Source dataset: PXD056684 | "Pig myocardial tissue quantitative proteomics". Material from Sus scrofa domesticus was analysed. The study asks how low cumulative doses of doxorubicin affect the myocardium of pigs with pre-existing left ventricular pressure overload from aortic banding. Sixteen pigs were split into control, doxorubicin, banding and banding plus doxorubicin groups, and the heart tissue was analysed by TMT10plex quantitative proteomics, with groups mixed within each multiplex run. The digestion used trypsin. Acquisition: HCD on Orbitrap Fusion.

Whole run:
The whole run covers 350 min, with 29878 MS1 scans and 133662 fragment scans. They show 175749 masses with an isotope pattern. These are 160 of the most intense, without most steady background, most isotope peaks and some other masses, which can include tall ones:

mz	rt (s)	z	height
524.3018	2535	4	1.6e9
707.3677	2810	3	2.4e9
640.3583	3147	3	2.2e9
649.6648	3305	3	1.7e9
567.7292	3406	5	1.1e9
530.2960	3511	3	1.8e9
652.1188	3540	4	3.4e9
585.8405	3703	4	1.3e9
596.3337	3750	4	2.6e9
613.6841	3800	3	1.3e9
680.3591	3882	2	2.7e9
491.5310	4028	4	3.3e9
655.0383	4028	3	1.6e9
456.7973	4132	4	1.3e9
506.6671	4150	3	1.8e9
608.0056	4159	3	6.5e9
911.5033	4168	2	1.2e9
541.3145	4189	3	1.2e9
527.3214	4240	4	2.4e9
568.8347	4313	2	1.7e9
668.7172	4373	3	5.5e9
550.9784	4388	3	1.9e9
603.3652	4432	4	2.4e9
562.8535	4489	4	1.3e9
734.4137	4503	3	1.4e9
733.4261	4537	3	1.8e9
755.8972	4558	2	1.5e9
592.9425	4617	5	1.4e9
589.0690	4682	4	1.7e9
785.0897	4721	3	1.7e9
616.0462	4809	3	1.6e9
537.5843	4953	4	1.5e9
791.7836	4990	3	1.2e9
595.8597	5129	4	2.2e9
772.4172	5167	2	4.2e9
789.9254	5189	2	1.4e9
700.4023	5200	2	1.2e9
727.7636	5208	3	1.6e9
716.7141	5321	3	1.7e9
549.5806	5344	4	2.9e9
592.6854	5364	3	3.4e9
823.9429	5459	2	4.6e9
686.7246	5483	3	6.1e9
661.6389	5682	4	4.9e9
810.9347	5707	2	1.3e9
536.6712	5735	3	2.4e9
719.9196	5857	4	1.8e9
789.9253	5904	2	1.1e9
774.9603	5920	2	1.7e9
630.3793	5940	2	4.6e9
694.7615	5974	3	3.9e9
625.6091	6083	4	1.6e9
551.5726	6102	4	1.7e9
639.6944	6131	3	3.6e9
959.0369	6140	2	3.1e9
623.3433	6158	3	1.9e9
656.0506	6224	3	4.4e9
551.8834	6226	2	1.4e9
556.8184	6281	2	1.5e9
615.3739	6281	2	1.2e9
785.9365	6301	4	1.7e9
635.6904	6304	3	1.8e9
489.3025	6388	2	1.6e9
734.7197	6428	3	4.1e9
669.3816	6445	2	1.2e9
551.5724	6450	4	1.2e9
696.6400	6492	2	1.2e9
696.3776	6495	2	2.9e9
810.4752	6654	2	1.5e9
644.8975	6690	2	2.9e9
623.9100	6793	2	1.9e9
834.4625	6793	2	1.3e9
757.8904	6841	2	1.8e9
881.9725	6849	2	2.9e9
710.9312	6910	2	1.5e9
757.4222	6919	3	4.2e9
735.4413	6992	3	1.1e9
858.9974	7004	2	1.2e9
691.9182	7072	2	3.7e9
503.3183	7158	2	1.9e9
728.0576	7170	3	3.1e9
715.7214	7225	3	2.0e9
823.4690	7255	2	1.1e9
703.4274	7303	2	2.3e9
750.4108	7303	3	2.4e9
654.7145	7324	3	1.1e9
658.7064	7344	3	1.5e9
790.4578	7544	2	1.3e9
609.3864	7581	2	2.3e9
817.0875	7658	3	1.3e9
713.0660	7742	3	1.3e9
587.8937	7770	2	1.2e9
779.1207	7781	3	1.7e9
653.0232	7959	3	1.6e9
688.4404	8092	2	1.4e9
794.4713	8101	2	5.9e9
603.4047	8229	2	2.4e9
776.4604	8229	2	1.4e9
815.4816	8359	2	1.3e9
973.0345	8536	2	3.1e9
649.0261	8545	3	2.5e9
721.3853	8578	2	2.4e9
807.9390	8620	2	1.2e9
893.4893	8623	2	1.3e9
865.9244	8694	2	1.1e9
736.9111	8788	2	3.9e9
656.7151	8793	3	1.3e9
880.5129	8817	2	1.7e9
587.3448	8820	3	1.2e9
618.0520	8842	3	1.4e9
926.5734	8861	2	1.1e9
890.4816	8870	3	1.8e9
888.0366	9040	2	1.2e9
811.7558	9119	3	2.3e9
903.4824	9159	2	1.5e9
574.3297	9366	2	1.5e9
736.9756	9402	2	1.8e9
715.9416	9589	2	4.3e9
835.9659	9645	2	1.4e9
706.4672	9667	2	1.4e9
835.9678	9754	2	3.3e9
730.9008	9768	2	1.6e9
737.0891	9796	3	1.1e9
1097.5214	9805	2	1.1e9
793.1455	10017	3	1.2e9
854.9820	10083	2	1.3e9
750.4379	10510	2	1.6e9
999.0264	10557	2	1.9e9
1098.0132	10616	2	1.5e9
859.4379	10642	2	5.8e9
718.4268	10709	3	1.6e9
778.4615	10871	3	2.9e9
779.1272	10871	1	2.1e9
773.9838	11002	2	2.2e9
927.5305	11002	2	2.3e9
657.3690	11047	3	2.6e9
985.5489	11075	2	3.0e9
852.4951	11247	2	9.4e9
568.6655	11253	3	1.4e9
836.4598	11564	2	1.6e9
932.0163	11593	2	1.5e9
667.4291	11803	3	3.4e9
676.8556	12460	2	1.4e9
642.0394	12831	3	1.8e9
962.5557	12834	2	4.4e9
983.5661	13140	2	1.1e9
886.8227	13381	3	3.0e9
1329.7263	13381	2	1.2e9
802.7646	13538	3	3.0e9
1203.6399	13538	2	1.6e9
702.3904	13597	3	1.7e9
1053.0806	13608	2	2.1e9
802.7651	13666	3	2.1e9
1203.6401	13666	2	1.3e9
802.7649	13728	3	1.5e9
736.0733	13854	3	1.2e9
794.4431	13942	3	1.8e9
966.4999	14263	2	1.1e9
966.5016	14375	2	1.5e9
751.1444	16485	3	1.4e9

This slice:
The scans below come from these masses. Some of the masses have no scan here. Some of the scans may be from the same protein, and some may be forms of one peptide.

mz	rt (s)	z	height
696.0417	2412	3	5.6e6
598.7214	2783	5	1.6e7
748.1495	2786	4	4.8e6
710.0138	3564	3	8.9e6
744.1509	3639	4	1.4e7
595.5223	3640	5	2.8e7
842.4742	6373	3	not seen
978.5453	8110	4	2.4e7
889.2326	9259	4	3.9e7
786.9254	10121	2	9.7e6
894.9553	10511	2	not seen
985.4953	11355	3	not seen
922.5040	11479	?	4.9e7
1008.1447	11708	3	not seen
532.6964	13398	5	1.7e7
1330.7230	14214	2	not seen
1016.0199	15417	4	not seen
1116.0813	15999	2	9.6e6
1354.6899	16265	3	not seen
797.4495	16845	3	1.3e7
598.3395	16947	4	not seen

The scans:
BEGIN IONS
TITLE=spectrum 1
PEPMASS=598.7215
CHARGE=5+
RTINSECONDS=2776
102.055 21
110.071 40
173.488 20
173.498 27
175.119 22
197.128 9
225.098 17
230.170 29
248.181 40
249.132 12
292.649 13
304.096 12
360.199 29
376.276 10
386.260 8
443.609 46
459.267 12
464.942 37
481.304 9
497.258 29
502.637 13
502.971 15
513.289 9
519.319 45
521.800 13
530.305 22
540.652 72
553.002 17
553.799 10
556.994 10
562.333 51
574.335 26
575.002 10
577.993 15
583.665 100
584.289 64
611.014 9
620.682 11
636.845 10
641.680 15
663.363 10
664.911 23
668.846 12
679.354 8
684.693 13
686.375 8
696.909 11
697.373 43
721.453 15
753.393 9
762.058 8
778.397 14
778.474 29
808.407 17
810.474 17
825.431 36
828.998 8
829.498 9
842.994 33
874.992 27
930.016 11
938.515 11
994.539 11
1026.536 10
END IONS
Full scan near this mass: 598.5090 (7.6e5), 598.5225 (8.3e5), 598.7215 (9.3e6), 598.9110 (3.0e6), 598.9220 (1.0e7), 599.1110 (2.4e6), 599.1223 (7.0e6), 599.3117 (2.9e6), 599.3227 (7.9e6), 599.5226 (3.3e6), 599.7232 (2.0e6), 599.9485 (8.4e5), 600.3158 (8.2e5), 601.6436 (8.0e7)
Assigned peaks:
imm(E): 102.055
imm(H): 110.071
y1: 175.119
whole tag: 230.170
y4^2: 249.132
y3: 360.199
b6^3: 464.942
y4: 497.258
b7^3: 502.637
b7^3 iso1: 502.971
b8^3: 540.652
b9^3: 583.665
b6^2: 696.909
b8^2: 810.474
b9^2: 874.992
Peptide: [TMT6plex]-K[TMT6plex]K[TMT6plex]M[Oxidation]EGDLNEM[Oxidation]EIQLNHANR
Estimated probability: 0.90
Protein: Myosin-1 (MYH1, Q9TV61) (or a close relative)

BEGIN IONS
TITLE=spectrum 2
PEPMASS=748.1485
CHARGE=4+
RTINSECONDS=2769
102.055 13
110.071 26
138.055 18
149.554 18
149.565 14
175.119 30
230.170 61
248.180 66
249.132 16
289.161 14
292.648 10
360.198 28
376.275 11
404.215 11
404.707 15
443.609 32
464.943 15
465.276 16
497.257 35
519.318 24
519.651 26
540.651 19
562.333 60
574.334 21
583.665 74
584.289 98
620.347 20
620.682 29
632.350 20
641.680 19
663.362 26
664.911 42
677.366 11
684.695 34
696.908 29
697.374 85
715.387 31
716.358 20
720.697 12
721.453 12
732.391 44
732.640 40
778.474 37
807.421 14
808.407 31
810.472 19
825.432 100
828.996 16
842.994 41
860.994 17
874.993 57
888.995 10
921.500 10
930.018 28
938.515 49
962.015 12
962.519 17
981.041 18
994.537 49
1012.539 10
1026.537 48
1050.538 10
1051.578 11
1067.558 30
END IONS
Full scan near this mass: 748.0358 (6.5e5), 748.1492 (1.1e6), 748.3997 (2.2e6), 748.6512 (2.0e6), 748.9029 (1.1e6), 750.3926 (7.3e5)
The same neutral mass as scan 1, in a different charge state and at about the same time. Shared peaks include that scan's b8^2, b8^3, b9^2, b9^3, y1, y3, y4 and y4^2.
Assigned peaks:
imm(E): 102.055
imm(H): 110.071
y1: 175.119
whole tag: 230.170
y4^2: 249.132
y2: 289.161
y3: 360.198
b6^3: 464.943
b6^3 iso1: 465.276
y4: 497.257
b8^3: 540.651
b9^3: 583.665
b6^2: 696.908
b8^2: 810.472
b9^2: 874.993
Peptide: [TMT6plex]-K[TMT6plex]K[TMT6plex]M[Oxidation]EGDLNEM[Oxidation]EIQLNHANR
Estimated probability: 0.90
Protein: Myosin-1 (MYH1, Q9TV61) (or a close relative)

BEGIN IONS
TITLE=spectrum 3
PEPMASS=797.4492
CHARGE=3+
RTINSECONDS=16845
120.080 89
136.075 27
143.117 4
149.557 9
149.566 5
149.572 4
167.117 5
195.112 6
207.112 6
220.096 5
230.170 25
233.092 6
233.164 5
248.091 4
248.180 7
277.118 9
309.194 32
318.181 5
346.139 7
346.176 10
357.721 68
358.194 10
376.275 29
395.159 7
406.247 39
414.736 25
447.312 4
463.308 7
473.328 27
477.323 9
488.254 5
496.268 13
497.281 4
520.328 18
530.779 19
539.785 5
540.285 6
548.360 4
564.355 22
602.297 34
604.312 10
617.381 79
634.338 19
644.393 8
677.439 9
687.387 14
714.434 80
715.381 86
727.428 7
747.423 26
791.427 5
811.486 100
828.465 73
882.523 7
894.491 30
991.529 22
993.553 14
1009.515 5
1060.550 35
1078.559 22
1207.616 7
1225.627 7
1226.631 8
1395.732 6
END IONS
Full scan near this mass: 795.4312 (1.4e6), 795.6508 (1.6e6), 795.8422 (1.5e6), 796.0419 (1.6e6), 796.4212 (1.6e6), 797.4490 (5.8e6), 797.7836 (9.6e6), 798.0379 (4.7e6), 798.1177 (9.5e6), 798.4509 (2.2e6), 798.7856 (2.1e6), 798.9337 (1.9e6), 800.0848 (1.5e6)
Assigned peaks:
imm(F): 120.080
imm(Y): 136.075
int PP-28: 167.117
int PP: 195.112
whole tag: 230.170
y4^2: 309.194
int FLG: 318.181
y5^2: 357.721
y1: 376.275
y6^2: 406.247
y2: 463.308
b2: 488.254
y3: 520.328
b3: 602.297
y4: 617.381
a4: 687.387
y5: 714.434
b4: 715.381
y6: 811.486
b5: 828.465
y7: 882.523
b6: 991.529
b7-18: 1060.550
b7: 1078.559
b8-18: 1207.616
b8: 1225.627
b8 iso1: 1226.631
b10: 1395.732
Peptide: [TMT6plex]-EENIIYSFLGLAPPPGSK[TMT6plex]
Estimated probability: 0.99
Protein: SH3 domain binding glutamate rich protein (A0A8D1BCT0)

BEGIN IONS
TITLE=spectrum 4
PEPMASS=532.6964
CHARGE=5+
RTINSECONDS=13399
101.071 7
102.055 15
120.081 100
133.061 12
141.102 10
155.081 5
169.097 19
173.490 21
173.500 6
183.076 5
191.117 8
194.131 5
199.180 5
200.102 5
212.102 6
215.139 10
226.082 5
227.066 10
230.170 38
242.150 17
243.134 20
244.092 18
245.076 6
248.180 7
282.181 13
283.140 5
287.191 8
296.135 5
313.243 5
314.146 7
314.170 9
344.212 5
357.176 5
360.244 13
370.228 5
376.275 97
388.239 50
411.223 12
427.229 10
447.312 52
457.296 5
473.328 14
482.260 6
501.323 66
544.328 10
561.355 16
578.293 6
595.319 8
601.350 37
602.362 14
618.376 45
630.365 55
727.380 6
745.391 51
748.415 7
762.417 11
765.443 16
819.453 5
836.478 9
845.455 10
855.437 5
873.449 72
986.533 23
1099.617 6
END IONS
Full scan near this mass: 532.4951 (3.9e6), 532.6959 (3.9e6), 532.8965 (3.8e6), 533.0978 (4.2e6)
Assigned peaks:
imm(Q): 101.071
imm(E): 102.055
imm(F): 120.081
int PA-28: 141.102
int PA: 169.097
int QA: 200.102
int NP: 212.102
int TL: 215.139
int ED-18: 227.066
whole tag: 230.170
int QI: 242.150
int LE: 243.134
int DQ: 244.092
int ED: 245.076
int PAL: 282.181
int ANP: 283.140
b1: 287.191
int QAN: 314.146
int ALE: 314.170
int DQI: 357.176
a2: 360.244
b2-18: 370.228
y1: 376.275
b2: 388.239
int PALE: 411.223
int IQAN: 427.229
y2: 447.312
a3: 473.328
int PALEA: 482.260
b3: 501.323
y3-17: 544.328
y3: 561.355
y4-17: 601.350
y4: 618.376
b4: 630.365
b5-18: 727.380
b5: 745.391
y5-17: 748.415
y5: 765.443
y6-17: 819.453
y6: 836.478
a6: 845.455
b6-18: 855.437
b6: 873.449
b7: 986.533
b8: 1099.617
Peptide: [TMT6plex]-GTLEDQIIQANPALEAFGNAK[TMT6plex] selected as M+1
Estimated probability: 0.70
Alternative assignments: [TMT6plex]-GTLEDQIISANPLLEAFGNAK[TMT6plex] 0.20
More than one sequence is compatible with the scan.
Protein: Myosin-7 (MYH7, P79293), if the peptide is right

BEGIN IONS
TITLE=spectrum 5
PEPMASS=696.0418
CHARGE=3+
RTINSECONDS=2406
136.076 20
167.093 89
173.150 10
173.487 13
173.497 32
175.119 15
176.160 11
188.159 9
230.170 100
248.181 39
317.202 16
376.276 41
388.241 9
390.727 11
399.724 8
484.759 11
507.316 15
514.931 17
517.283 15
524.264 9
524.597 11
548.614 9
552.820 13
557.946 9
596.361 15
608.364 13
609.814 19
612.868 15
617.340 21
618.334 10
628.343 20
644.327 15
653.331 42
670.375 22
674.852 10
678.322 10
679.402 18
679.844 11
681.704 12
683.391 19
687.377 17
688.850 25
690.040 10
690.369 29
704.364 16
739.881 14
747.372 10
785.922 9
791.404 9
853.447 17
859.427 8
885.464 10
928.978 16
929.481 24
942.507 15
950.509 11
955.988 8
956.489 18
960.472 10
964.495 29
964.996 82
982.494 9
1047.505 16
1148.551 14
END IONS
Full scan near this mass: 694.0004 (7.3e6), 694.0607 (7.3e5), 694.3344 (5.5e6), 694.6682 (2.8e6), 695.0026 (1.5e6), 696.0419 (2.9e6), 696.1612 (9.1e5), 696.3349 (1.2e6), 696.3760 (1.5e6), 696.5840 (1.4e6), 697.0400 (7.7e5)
Assigned peaks: none
Peptide: not identified

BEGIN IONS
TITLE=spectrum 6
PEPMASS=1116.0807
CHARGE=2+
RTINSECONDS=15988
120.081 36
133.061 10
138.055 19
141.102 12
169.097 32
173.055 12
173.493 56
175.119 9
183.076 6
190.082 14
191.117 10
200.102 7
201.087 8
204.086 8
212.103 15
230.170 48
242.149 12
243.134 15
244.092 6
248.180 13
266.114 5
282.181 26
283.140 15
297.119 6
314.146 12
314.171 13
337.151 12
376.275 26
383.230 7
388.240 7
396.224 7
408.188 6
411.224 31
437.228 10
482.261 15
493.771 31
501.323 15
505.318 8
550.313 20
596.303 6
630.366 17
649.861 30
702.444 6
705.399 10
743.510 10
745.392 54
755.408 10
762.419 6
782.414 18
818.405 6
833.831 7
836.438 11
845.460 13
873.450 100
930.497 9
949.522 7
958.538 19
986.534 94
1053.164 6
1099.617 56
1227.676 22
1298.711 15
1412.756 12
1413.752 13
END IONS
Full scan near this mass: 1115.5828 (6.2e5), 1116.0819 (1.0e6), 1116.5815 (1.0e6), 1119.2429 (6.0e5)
Assigned peaks:
imm(F): 120.081
y1: 133.061
y2-17: 173.055
y2: 190.082
whole tag: 230.170
int ANP: 283.140
int LEA: 314.171
y3: 337.151
b2: 388.240
int ANPL: 396.224
y4: 408.188
b3: 501.323
b4: 630.366
b5: 745.392
a6: 845.460
b6: 873.450
a7: 958.538
b7: 986.534
b8: 1099.617
Peptide: [TMT6plex]-GTLEDQIISANPLLEAFGN
Estimated probability: 0.90
Protein: Myosin-1 (MYH1, Q9TV61) (or a close relative)

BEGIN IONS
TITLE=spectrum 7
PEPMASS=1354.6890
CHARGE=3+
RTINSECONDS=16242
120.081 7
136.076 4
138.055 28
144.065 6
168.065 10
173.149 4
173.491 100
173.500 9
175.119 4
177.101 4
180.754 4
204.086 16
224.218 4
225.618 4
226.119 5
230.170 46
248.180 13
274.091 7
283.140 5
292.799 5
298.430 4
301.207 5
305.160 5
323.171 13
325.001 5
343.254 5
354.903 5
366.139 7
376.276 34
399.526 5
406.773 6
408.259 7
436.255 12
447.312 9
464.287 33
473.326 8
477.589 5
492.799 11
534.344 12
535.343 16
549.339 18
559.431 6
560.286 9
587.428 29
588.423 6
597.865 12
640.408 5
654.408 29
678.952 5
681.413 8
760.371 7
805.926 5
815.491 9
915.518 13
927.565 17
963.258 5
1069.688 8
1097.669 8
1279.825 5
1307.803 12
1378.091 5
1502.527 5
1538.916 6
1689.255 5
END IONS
Assigned peaks:
imm(F): 120.081
imm(Y): 136.076
whole tag: 230.170
int PPQ: 323.171
y1: 376.276
b3^2: 406.773
int LPPQ: 436.255
y2: 447.312
b4^2: 464.287
b5^2: 492.799
y3: 534.344
b6^2: 549.339
a1: 559.431
b1: 587.428
b7^2: 597.865
b8^2: 654.408
y4: 681.413
b11^2: 815.491
y6: 915.518
b4: 927.565
b6: 1097.669
b8: 1307.803
Peptide: [TMT6plex]-K[TMT6plex]PQN[Deamidated]GIPLPPQIFNEEQYC[Carbamidomethyl]GDFDSFFSAK[TMT6plex]
Estimated probability: 0.90
Protein: SH3 domain binding glutamate rich protein (A0A8D1BCT0)

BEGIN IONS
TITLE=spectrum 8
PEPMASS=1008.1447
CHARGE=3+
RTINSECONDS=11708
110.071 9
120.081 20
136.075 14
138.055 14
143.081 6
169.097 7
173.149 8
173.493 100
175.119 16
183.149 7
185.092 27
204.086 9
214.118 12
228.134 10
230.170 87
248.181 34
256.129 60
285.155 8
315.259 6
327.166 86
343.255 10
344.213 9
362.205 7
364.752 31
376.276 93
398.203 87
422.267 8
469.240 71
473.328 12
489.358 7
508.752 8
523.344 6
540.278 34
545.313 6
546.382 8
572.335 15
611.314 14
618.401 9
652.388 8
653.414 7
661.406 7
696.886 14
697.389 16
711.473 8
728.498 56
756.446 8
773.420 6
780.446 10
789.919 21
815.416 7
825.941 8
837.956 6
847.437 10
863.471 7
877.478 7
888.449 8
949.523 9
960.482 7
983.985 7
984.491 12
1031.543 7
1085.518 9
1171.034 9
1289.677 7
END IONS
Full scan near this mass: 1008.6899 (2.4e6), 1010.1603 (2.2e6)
Assigned peaks:
imm(F): 120.081
int AA: 143.081
b2: 185.092
int AAA: 214.118
a3: 228.134
whole tag: 230.170
b3: 256.129
int AAAA: 285.155
b4: 327.166
y4^2: 364.752
y1: 376.276
b5: 398.203
y5^2: 422.267
b6: 469.240
b7: 540.278
b8: 611.314
y10^2: 696.886
y10^2 iso1: 697.389
y4-17: 711.473
y4: 728.498
y12^2: 789.919
y13^2: 847.437
y15^2: 983.985
y15^2 iso1: 984.491
y19^2: 1171.034
Peptide: [Acetyl]-AAAAAAAAAGDSDSWDADTFSVDDPVRK[TMT6plex]
Estimated probability: 0.99
Protein: Eukaryotic translation initiation factor 3 subunit J (EIF3J, A0A4X1VCB2)

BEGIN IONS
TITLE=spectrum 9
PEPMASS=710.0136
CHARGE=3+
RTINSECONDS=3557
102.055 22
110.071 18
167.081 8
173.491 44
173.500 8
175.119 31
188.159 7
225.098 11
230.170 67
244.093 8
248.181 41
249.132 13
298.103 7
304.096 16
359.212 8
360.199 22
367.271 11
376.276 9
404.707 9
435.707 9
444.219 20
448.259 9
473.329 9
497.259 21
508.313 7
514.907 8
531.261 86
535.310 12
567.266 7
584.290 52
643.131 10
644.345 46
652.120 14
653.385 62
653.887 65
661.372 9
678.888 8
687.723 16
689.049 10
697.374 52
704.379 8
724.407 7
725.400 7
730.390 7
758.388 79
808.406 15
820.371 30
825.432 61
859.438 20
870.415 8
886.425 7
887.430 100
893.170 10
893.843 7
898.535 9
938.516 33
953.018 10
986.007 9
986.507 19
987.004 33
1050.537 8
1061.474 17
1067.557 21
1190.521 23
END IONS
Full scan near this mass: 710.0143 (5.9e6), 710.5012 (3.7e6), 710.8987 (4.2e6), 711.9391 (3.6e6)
Against scan 2, this peptide measures about 861.55 Da lighter. The peaks in common include scan 2's y1, y3, y4 and y4^2.
Assigned peaks:
imm(E): 102.055
imm(H): 110.071
y1: 175.119
whole tag: 230.170
y4^2: 249.132
b1: 359.212
y3: 360.199
y4: 497.259
b3: 531.261
b4: 644.345
a5: 730.390
b5: 758.388
a6: 859.438
b6: 887.430
Peptide: [TMT6plex]-EGDLNEM[Oxidation]EIQLNHANR
Estimated probability: 0.99
Protein: Myosin-1 (MYH1, Q9TV61) (or a close relative)

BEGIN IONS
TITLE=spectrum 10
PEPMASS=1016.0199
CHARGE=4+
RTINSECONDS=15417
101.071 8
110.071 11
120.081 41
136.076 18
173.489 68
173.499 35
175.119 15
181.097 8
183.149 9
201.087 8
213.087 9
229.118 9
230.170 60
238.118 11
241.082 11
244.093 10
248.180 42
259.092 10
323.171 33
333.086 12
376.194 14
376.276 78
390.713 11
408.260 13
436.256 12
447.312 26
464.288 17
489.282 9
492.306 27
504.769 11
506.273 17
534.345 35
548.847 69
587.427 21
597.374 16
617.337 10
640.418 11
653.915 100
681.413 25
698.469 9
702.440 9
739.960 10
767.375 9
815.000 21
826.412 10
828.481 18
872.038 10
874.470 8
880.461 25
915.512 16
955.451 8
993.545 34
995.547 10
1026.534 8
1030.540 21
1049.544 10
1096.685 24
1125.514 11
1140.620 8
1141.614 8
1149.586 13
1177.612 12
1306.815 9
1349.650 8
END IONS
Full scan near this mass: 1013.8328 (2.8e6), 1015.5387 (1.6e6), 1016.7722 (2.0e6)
Against scan 7, the neutral mass is about 0.99 Da lighter. Recurring here: scan 7's b1, y1, y2, y3, y4 and y6. Shifted by that mass, divided by the ion's charge: scan 7's b5^2 to 492.306, b6 to 1096.685, b6^2 to 548.847, b7^2 to 597.374, b8 to 1306.815.
Assigned peaks:
imm(Q): 101.071
imm(F): 120.081
imm(Y): 136.076
whole tag: 230.170
int EE-18: 241.082
int NE: 244.093
int EE: 259.092
int PPQ: 323.171
int C[Carbamidomethyl]GD: 333.086
y1: 376.276
int LPPQ: 436.256
y2: 447.312
b5^2: 492.306
y3: 534.345
b6^2: 548.847
b1: 587.427
b7^2: 597.374
b8^2: 653.915
y4: 681.413
b9^2: 702.440
b11^2: 815.000
y5: 828.481
y6: 915.512
y7: 1030.540
b6: 1096.685
y8: 1177.612
b8: 1306.815
y10: 1349.650
Peptide: [TMT6plex]-K[TMT6plex]PQNGIPLPPQIFNEEQYC[Carbamidomethyl]GDFDSFFSAK[TMT6plex]
Estimated probability: 0.99
Protein: SH3 domain binding glutamate rich protein (A0A8D1BCT0)

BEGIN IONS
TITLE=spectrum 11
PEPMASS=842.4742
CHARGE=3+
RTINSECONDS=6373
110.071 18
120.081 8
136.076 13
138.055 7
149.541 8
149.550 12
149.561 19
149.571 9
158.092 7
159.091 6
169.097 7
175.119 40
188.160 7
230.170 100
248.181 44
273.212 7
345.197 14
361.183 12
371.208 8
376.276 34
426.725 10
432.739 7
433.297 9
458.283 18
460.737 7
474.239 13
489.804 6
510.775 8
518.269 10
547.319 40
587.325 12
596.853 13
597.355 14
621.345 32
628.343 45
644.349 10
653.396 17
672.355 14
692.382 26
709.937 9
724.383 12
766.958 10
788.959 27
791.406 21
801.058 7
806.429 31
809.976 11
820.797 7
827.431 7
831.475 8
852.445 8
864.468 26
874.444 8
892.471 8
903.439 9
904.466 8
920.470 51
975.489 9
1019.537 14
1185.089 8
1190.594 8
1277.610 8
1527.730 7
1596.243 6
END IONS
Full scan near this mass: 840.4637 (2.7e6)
Assigned peaks:
imm(Y): 136.076
y1-17: 158.092
y1: 175.119
whole tag: 230.170
y9^2: 432.739
b4^2: 489.804
b5^2: 547.319
b6^2: 596.853
b6^2 iso1: 597.355
b7^2: 653.396
b8^2: 709.937
b9^2: 766.958
b10^2: 831.475
y9: 864.468
Peptide: [TMT6plex]-YIK[TMT6plex]DDVILNEPPANAPAAR
Estimated probability: 0.90
Protein: Integral membrane protein 2B (ITM2B, Q52N47)

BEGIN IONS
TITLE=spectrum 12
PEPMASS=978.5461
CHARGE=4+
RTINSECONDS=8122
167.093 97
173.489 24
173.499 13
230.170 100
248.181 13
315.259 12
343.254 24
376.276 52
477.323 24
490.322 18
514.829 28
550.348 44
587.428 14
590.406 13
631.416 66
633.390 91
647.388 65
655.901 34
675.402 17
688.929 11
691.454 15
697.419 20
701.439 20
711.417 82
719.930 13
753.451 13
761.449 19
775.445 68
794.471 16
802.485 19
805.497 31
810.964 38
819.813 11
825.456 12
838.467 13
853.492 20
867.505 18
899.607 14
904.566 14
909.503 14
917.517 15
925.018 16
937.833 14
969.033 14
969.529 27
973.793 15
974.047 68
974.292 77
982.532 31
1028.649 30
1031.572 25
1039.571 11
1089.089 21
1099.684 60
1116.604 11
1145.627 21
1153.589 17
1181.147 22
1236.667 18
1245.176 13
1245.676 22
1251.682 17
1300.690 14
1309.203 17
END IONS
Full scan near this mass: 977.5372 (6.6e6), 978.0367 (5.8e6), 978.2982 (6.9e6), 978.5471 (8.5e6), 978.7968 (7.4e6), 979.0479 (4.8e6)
Assigned peaks:
whole tag: 230.170
y1: 376.276
y2: 477.323
b5^2: 514.829
b6^2: 550.348
b1: 587.428
y3: 590.406
y7^2: 631.416
y8^2: 688.929
y4: 691.454
y9^2: 753.451
y5: 805.497
y11^2: 853.492
b4: 899.607
y6: 904.566
y12^2: 917.517
prec-17^4: 974.292
b5: 1028.649
y14^2: 1031.572
b14^2: 1039.571
y15^2: 1089.089
b6: 1099.684
y16^2: 1145.627
Peptide: [TMT6plex]-K[TMT6plex]ALQEAHQQT[Formyl]LDDLQAEEDK[TMT6plex]VNTLTK[TMT6plex]
Estimated probability: 0.80
Protein: Myosin-1 (MYH1, Q9TV61) (or a close relative), if the peptide is right

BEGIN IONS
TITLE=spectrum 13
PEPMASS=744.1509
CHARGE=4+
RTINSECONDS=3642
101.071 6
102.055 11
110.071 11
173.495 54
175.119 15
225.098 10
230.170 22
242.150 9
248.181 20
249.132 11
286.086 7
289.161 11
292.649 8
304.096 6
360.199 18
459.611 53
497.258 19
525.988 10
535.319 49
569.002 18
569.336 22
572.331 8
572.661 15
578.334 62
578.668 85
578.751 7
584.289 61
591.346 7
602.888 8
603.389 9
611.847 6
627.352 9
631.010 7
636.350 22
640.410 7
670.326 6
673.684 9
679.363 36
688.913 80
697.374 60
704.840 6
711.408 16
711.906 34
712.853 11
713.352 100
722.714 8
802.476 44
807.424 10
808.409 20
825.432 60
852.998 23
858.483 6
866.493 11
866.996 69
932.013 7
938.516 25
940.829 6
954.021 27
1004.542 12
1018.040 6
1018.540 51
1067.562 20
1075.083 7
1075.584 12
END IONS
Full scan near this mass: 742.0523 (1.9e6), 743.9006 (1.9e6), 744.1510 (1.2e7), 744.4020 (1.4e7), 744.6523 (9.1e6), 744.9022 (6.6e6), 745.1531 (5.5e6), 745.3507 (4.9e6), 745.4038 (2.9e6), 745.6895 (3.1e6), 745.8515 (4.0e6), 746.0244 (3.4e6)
Compared with scan 2, the neutral mass is about 15.99 Da lighter. Recurring here: scan 2's y1, y2, y3, y4 and y4^2. Moved by the same mass, divided by the ion's charge: scan 2's b6^2 to 688.913, b6^3 to 459.611, b8^2 to 802.476, b8^3 to 535.319, b9^2 to 866.996.
Assigned peaks:
imm(Q): 101.071
imm(E): 102.055
imm(H): 110.071
y1: 175.119
whole tag: 230.170
y4^2: 249.132
y2: 289.161
y3: 360.199
b6^3: 459.611
y4: 497.258
b8^3: 535.319
b9^3: 578.334
b9^3 iso1: 578.668
b4^2: 602.888
b4^2 iso1: 603.389
b6^2: 688.913
b8^2: 802.476
b9-17^2: 858.483
b9^2: 866.996
Peptide: [TMT6plex]-K[TMT6plex]K[TMT6plex]MEGDLNEM[Oxidation]EIQLNHANR
Estimated probability: 0.99
Protein: Myosin-1 (MYH1, Q9TV61) (or a close relative)

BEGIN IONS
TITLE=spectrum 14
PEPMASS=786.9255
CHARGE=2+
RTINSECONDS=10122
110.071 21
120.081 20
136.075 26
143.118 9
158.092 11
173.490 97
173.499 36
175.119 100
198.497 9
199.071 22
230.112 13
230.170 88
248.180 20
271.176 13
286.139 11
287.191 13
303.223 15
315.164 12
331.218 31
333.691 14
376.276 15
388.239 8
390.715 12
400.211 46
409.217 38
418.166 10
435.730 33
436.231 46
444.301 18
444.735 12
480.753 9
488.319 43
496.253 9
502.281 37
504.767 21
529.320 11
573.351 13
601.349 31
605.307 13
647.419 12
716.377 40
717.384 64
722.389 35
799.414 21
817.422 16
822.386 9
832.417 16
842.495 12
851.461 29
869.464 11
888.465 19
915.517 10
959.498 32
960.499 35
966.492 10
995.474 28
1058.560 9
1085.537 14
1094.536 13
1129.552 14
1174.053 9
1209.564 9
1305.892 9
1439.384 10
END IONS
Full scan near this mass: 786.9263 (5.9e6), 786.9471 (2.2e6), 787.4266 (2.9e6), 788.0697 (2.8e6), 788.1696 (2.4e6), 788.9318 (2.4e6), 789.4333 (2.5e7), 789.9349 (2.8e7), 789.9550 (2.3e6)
Assigned peaks:
imm(F): 120.081
imm(Y): 136.075
y1-17: 158.092
y1: 175.119
whole tag: 230.170
y2-17: 271.176
a1: 303.223
b1: 331.218
b2: 444.301
y4: 488.319
b4: 722.389
y7: 851.461
b5: 869.464
y8: 966.492
b7: 1085.537
y9: 1129.552
Peptide: [TMT6plex]-TIYDFTDTVIR
Estimated probability: 0.99
Protein: Protein-serine/threonine kinase (PDK1, A0A5G2R0Y7)

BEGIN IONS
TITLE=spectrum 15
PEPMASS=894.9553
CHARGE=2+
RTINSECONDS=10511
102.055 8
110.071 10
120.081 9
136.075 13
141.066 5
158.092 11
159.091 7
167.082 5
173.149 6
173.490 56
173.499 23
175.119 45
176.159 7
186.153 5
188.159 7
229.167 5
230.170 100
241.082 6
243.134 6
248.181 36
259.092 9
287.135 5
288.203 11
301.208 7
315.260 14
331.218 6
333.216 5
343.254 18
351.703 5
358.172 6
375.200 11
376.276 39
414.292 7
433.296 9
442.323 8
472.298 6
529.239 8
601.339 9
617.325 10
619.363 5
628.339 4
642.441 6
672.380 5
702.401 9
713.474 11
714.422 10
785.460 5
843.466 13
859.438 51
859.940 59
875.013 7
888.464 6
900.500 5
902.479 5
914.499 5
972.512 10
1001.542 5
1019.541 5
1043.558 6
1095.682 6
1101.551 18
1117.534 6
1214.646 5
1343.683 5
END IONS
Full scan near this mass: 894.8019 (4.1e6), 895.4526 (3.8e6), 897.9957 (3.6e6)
Assigned peaks:
imm(E): 102.055
whole tag: 230.170
a1: 315.260
b1: 343.254
y3-17: 358.172
y3: 375.200
b2: 472.298
y9-18^2: 529.239
b3: 601.339
b4: 714.422
b5: 843.466
b6: 972.512
b7: 1101.551
b8: 1214.646
b9: 1343.683
Peptide: [TMT6plex]-IEELEEEIEAERA
Estimated probability: 0.99
Protein: Myosin-1 (MYH1, Q9TV61) (or a close relative)

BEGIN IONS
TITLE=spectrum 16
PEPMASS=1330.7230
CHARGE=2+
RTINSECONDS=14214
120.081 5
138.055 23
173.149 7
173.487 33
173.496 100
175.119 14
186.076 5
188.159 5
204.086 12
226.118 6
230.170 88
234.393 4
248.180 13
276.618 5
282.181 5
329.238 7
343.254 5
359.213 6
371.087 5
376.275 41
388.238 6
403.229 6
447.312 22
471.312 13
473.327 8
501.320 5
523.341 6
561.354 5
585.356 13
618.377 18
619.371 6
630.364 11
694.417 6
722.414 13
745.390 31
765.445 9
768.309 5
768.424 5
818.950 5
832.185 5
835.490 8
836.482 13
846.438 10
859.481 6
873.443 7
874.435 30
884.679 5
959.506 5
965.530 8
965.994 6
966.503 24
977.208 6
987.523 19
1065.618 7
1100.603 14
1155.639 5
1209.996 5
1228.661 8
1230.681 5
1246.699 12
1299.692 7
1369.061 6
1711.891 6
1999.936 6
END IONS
Against scan 6, this peptide measures about 429.28 Da heavier. The peaks in common include scan 6's b2, b3, b4 and b5.
Assigned peaks:
imm(F): 120.081
whole tag: 230.170
y1: 376.275
b2: 388.238
y2: 447.312
a3: 473.327
b3: 501.320
y3: 561.354
y4: 618.377
b4: 630.364
b5: 745.390
y5: 765.445
y6: 836.482
a6: 846.438
b6: 874.435
y7: 965.530
b7: 987.523
b8: 1100.603
Peptide: [TMT6plex]-GTLEDQ[Deamidated]IISANPLLEAFGNAK[TMT6plex]
Estimated probability: 0.99
Protein: Myosin-1 (MYH1, Q9TV61) (or a close relative)

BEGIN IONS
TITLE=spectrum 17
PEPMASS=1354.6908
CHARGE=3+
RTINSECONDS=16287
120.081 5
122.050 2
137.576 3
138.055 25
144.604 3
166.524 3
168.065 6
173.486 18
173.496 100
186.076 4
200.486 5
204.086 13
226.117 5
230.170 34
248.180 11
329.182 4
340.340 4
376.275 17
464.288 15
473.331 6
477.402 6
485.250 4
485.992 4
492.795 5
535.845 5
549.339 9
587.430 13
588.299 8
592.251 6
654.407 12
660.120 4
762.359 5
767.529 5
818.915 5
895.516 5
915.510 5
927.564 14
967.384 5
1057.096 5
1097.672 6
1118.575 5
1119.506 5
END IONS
The same precursor as scan 7. Shared peaks include that scan's b4, b4^2, b5^2, b6, b6^2, b8^2, y1 and y6.
Assigned peaks:
imm(F): 120.081
whole tag: 230.170
y1: 376.275
b4^2: 464.288
b5^2: 492.795
b6^2: 549.339
b1: 587.430
b8^2: 654.407
y6: 915.510
b4: 927.564
b6: 1097.672
Peptide: [TMT6plex]-K[TMT6plex]PQN[Deamidated]GIPLPPQIFNEEQYC[Carbamidomethyl]GDFDSFFSAK[TMT6plex]
Estimated probability: 0.90
Protein: SH3 domain binding glutamate rich protein (A0A8D1BCT0)

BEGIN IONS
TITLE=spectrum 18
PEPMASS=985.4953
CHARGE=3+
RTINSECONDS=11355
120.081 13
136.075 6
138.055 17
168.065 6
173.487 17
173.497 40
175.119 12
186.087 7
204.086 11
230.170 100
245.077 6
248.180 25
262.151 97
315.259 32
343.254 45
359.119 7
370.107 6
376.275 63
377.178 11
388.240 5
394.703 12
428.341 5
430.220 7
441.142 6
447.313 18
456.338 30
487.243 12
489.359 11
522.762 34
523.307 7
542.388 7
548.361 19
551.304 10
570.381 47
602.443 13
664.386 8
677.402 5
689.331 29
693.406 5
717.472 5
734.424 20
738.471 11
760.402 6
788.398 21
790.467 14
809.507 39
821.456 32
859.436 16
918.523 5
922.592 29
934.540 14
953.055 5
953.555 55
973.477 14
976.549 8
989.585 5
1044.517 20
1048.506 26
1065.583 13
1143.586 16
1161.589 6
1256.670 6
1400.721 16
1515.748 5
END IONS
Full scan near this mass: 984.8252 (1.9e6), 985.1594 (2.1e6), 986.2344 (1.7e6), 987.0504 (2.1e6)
Assigned peaks: none
Peptide: unknown
Some peaks fit a peptide that may have been co-isolated: [TMT6plex]-AEGSDVANAVLDGADC[Carbamidomethyl]IMLSGETAK[TMT6plex] [z=3] - y1 376.275, y2 447.313, y3 548.361, y4 677.402, b5 689.331, y5 734.424, b6 788.398, y6 821.456, b7 859.436, y7 934.540, b8 973.477, b9 1044.517, y8 1065.583, b10 1143.586, b11 1256.670

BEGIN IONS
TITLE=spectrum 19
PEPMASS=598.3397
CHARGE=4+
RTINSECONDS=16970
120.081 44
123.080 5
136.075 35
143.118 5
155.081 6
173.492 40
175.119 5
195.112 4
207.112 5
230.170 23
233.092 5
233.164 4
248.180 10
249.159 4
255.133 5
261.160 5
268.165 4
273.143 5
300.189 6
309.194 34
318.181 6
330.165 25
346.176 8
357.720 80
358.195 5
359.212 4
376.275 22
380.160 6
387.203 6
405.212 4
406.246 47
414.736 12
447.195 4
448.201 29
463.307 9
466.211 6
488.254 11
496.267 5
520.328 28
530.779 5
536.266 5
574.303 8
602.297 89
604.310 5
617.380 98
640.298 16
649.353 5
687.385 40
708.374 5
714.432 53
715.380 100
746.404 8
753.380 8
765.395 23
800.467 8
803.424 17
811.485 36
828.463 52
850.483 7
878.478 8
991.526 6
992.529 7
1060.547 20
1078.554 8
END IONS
The same neutral mass as scan 3, in a different charge state, but 2 min later. The peaks in common include that scan's y2, y3, y4, y4^2, y5, y5^2, y6 and y6^2.
Assigned peaks:
imm(F): 120.081
imm(Y): 136.075
int PG: 155.081
int PP: 195.112
whole tag: 230.170
int FL-28: 233.164
int FL: 261.160
y4-18^2: 300.189
y4^2: 309.194
int FLG: 318.181
y5^2: 357.720
b1: 359.212
y1: 376.275
int SFLG: 405.212
y6^2: 406.246
y2: 463.307
b2: 488.254
y3: 520.328
a3: 574.303
b3: 602.297
y4: 617.380
a4: 687.385
y5: 714.432
b4: 715.380
a5: 800.467
y6: 811.485
b5: 828.463
b6: 991.526
b6 iso1: 992.529
b7-18: 1060.547
b7: 1078.554
Peptide: [TMT6plex]-EENIIYSFLGLAPPPGSK[TMT6plex]
Estimated probability: 0.99
Protein: SH3 domain binding glutamate rich protein (A0A8D1BCT0)

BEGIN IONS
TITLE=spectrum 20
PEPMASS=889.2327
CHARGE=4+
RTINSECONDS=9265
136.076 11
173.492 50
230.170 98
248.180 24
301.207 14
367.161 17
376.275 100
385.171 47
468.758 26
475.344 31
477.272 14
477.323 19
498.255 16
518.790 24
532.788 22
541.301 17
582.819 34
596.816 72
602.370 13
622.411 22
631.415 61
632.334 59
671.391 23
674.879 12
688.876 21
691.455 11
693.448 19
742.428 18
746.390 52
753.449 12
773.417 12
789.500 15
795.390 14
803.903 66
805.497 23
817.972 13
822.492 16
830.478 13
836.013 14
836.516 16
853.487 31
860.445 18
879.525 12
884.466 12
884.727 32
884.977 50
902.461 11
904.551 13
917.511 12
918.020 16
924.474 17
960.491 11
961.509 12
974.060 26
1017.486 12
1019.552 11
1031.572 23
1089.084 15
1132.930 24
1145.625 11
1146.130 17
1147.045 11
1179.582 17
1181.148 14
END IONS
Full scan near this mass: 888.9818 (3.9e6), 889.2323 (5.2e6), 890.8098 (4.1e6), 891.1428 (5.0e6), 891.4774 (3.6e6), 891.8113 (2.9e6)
Assigned peaks:
whole tag: 230.170
b1: 301.207
y1: 376.275
y2: 477.323
y7-18^2: 622.411
y7^2: 631.415
b4: 671.391
y4: 691.455
b5: 742.428
y9^2: 753.449
b12-18^2: 795.390
y5: 805.497
y10^2: 817.972
y11^2: 853.487
prec-18^4: 884.727
prec-17^4: 884.977
y12^2: 917.511
y12^2 iso1: 918.020
b15^2: 960.491
y13^2: 974.060
y14^2: 1031.572
y15^2: 1089.084
y16^2: 1145.625
y16^2 iso1: 1146.130
b18^2: 1147.045
Peptide: [TMT6plex]-ALQEAHQQT[Formyl]LDDLQAEEDK[TMT6plex]VNTLTK[TMT6plex]
Estimated probability: 0.85
Protein: Myosin-1 (MYH1, Q9TV61) (or a close relative)

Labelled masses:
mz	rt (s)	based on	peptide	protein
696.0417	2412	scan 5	unlabelled	-
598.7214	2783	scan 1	[TMT6plex]-K[TMT6plex]K[TMT6plex]M[Oxidation]EGDLNEM[Oxidation]EIQLNHANR	MYH1 (or a close relative)
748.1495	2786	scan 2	[TMT6plex]-K[TMT6plex]K[TMT6plex]M[Oxidation]EGDLNEM[Oxidation]EIQLNHANR	MYH1 (or a close relative)
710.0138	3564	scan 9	[TMT6plex]-EGDLNEM[Oxidation]EIQLNHANR	MYH1 (or a close relative)
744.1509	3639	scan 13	[TMT6plex]-K[TMT6plex]K[TMT6plex]MEGDLNEM[Oxidation]EIQLNHANR	MYH1 (or a close relative)
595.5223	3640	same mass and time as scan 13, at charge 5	[TMT6plex]-K[TMT6plex]K[TMT6plex]MEGDLNEM[Oxidation]EIQLNHANR	MYH1 (or a close relative)
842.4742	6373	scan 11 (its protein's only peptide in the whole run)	[TMT6plex]-YIK[TMT6plex]DDVILNEPPANAPAAR	ITM2B (rests on one peptide)
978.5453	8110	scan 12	[TMT6plex]-K[TMT6plex]ALQEAHQQT[Formyl]LDDLQAEEDK[TMT6plex]VNTLTK[TMT6plex] (uncertain)	MYH1 (or a close relative), if the peptide is right
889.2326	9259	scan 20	[TMT6plex]-ALQEAHQQT[Formyl]LDDLQAEEDK[TMT6plex]VNTLTK[TMT6plex]	MYH1 (or a close relative)
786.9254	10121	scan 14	[TMT6plex]-TIYDFTDTVIR	PDK1
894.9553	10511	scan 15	[TMT6plex]-IEELEEEIEAERA	MYH1 (or a close relative)
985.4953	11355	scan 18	unlabelled	-
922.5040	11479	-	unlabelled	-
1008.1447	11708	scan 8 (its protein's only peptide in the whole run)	[Acetyl]-AAAAAAAAAGDSDSWDADTFSVDDPVRK[TMT6plex]	EIF3J (rests on one peptide)
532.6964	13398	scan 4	[TMT6plex]-GTLEDQIIQANPALEAFGNAK[TMT6plex] selected as M+1 (uncertain)	MYH7, if the peptide is right
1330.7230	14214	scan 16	[TMT6plex]-GTLEDQ[Deamidated]IISANPLLEAFGNAK[TMT6plex]	MYH1 (or a close relative)
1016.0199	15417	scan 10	[TMT6plex]-K[TMT6plex]PQNGIPLPPQIFNEEQYC[Carbamidomethyl]GDFDSFFSAK[TMT6plex]	SH3 domain binding glutamate rich protein (A0A8D1BCT0)
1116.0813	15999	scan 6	[TMT6plex]-GTLEDQIISANPLLEAFGN	MYH1 (or a close relative)
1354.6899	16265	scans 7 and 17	[TMT6plex]-K[TMT6plex]PQN[Deamidated]GIPLPPQIFNEEQYC[Carbamidomethyl]GDFDSFFSAK[TMT6plex]	SH3 domain binding glutamate rich protein (A0A8D1BCT0)
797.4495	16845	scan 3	[TMT6plex]-EENIIYSFLGLAPPPGSK[TMT6plex]	SH3 domain binding glutamate rich protein (A0A8D1BCT0)
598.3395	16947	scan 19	[TMT6plex]-EENIIYSFLGLAPPPGSK[TMT6plex]	SH3 domain binding glutamate rich protein (A0A8D1BCT0)

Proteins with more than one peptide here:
- Scans 1, 2, 6, 9, 13, 15, 16 and 20: 6 peptides of Myosin-1 (MYH1, Q9TV61). These scans cover residues 217-237, 1002-1026, 1119-1131 and 1620-1638 of its 1939 residues. Each could also come from a close relative. Scan 12 may belong here too.
- Scans 3, 7, 10, 17 and 19: 2 peptides of SH3 domain binding glutamate rich protein (A0A8D1BCT0). These scans cover residues 58-104 of its 297 residues.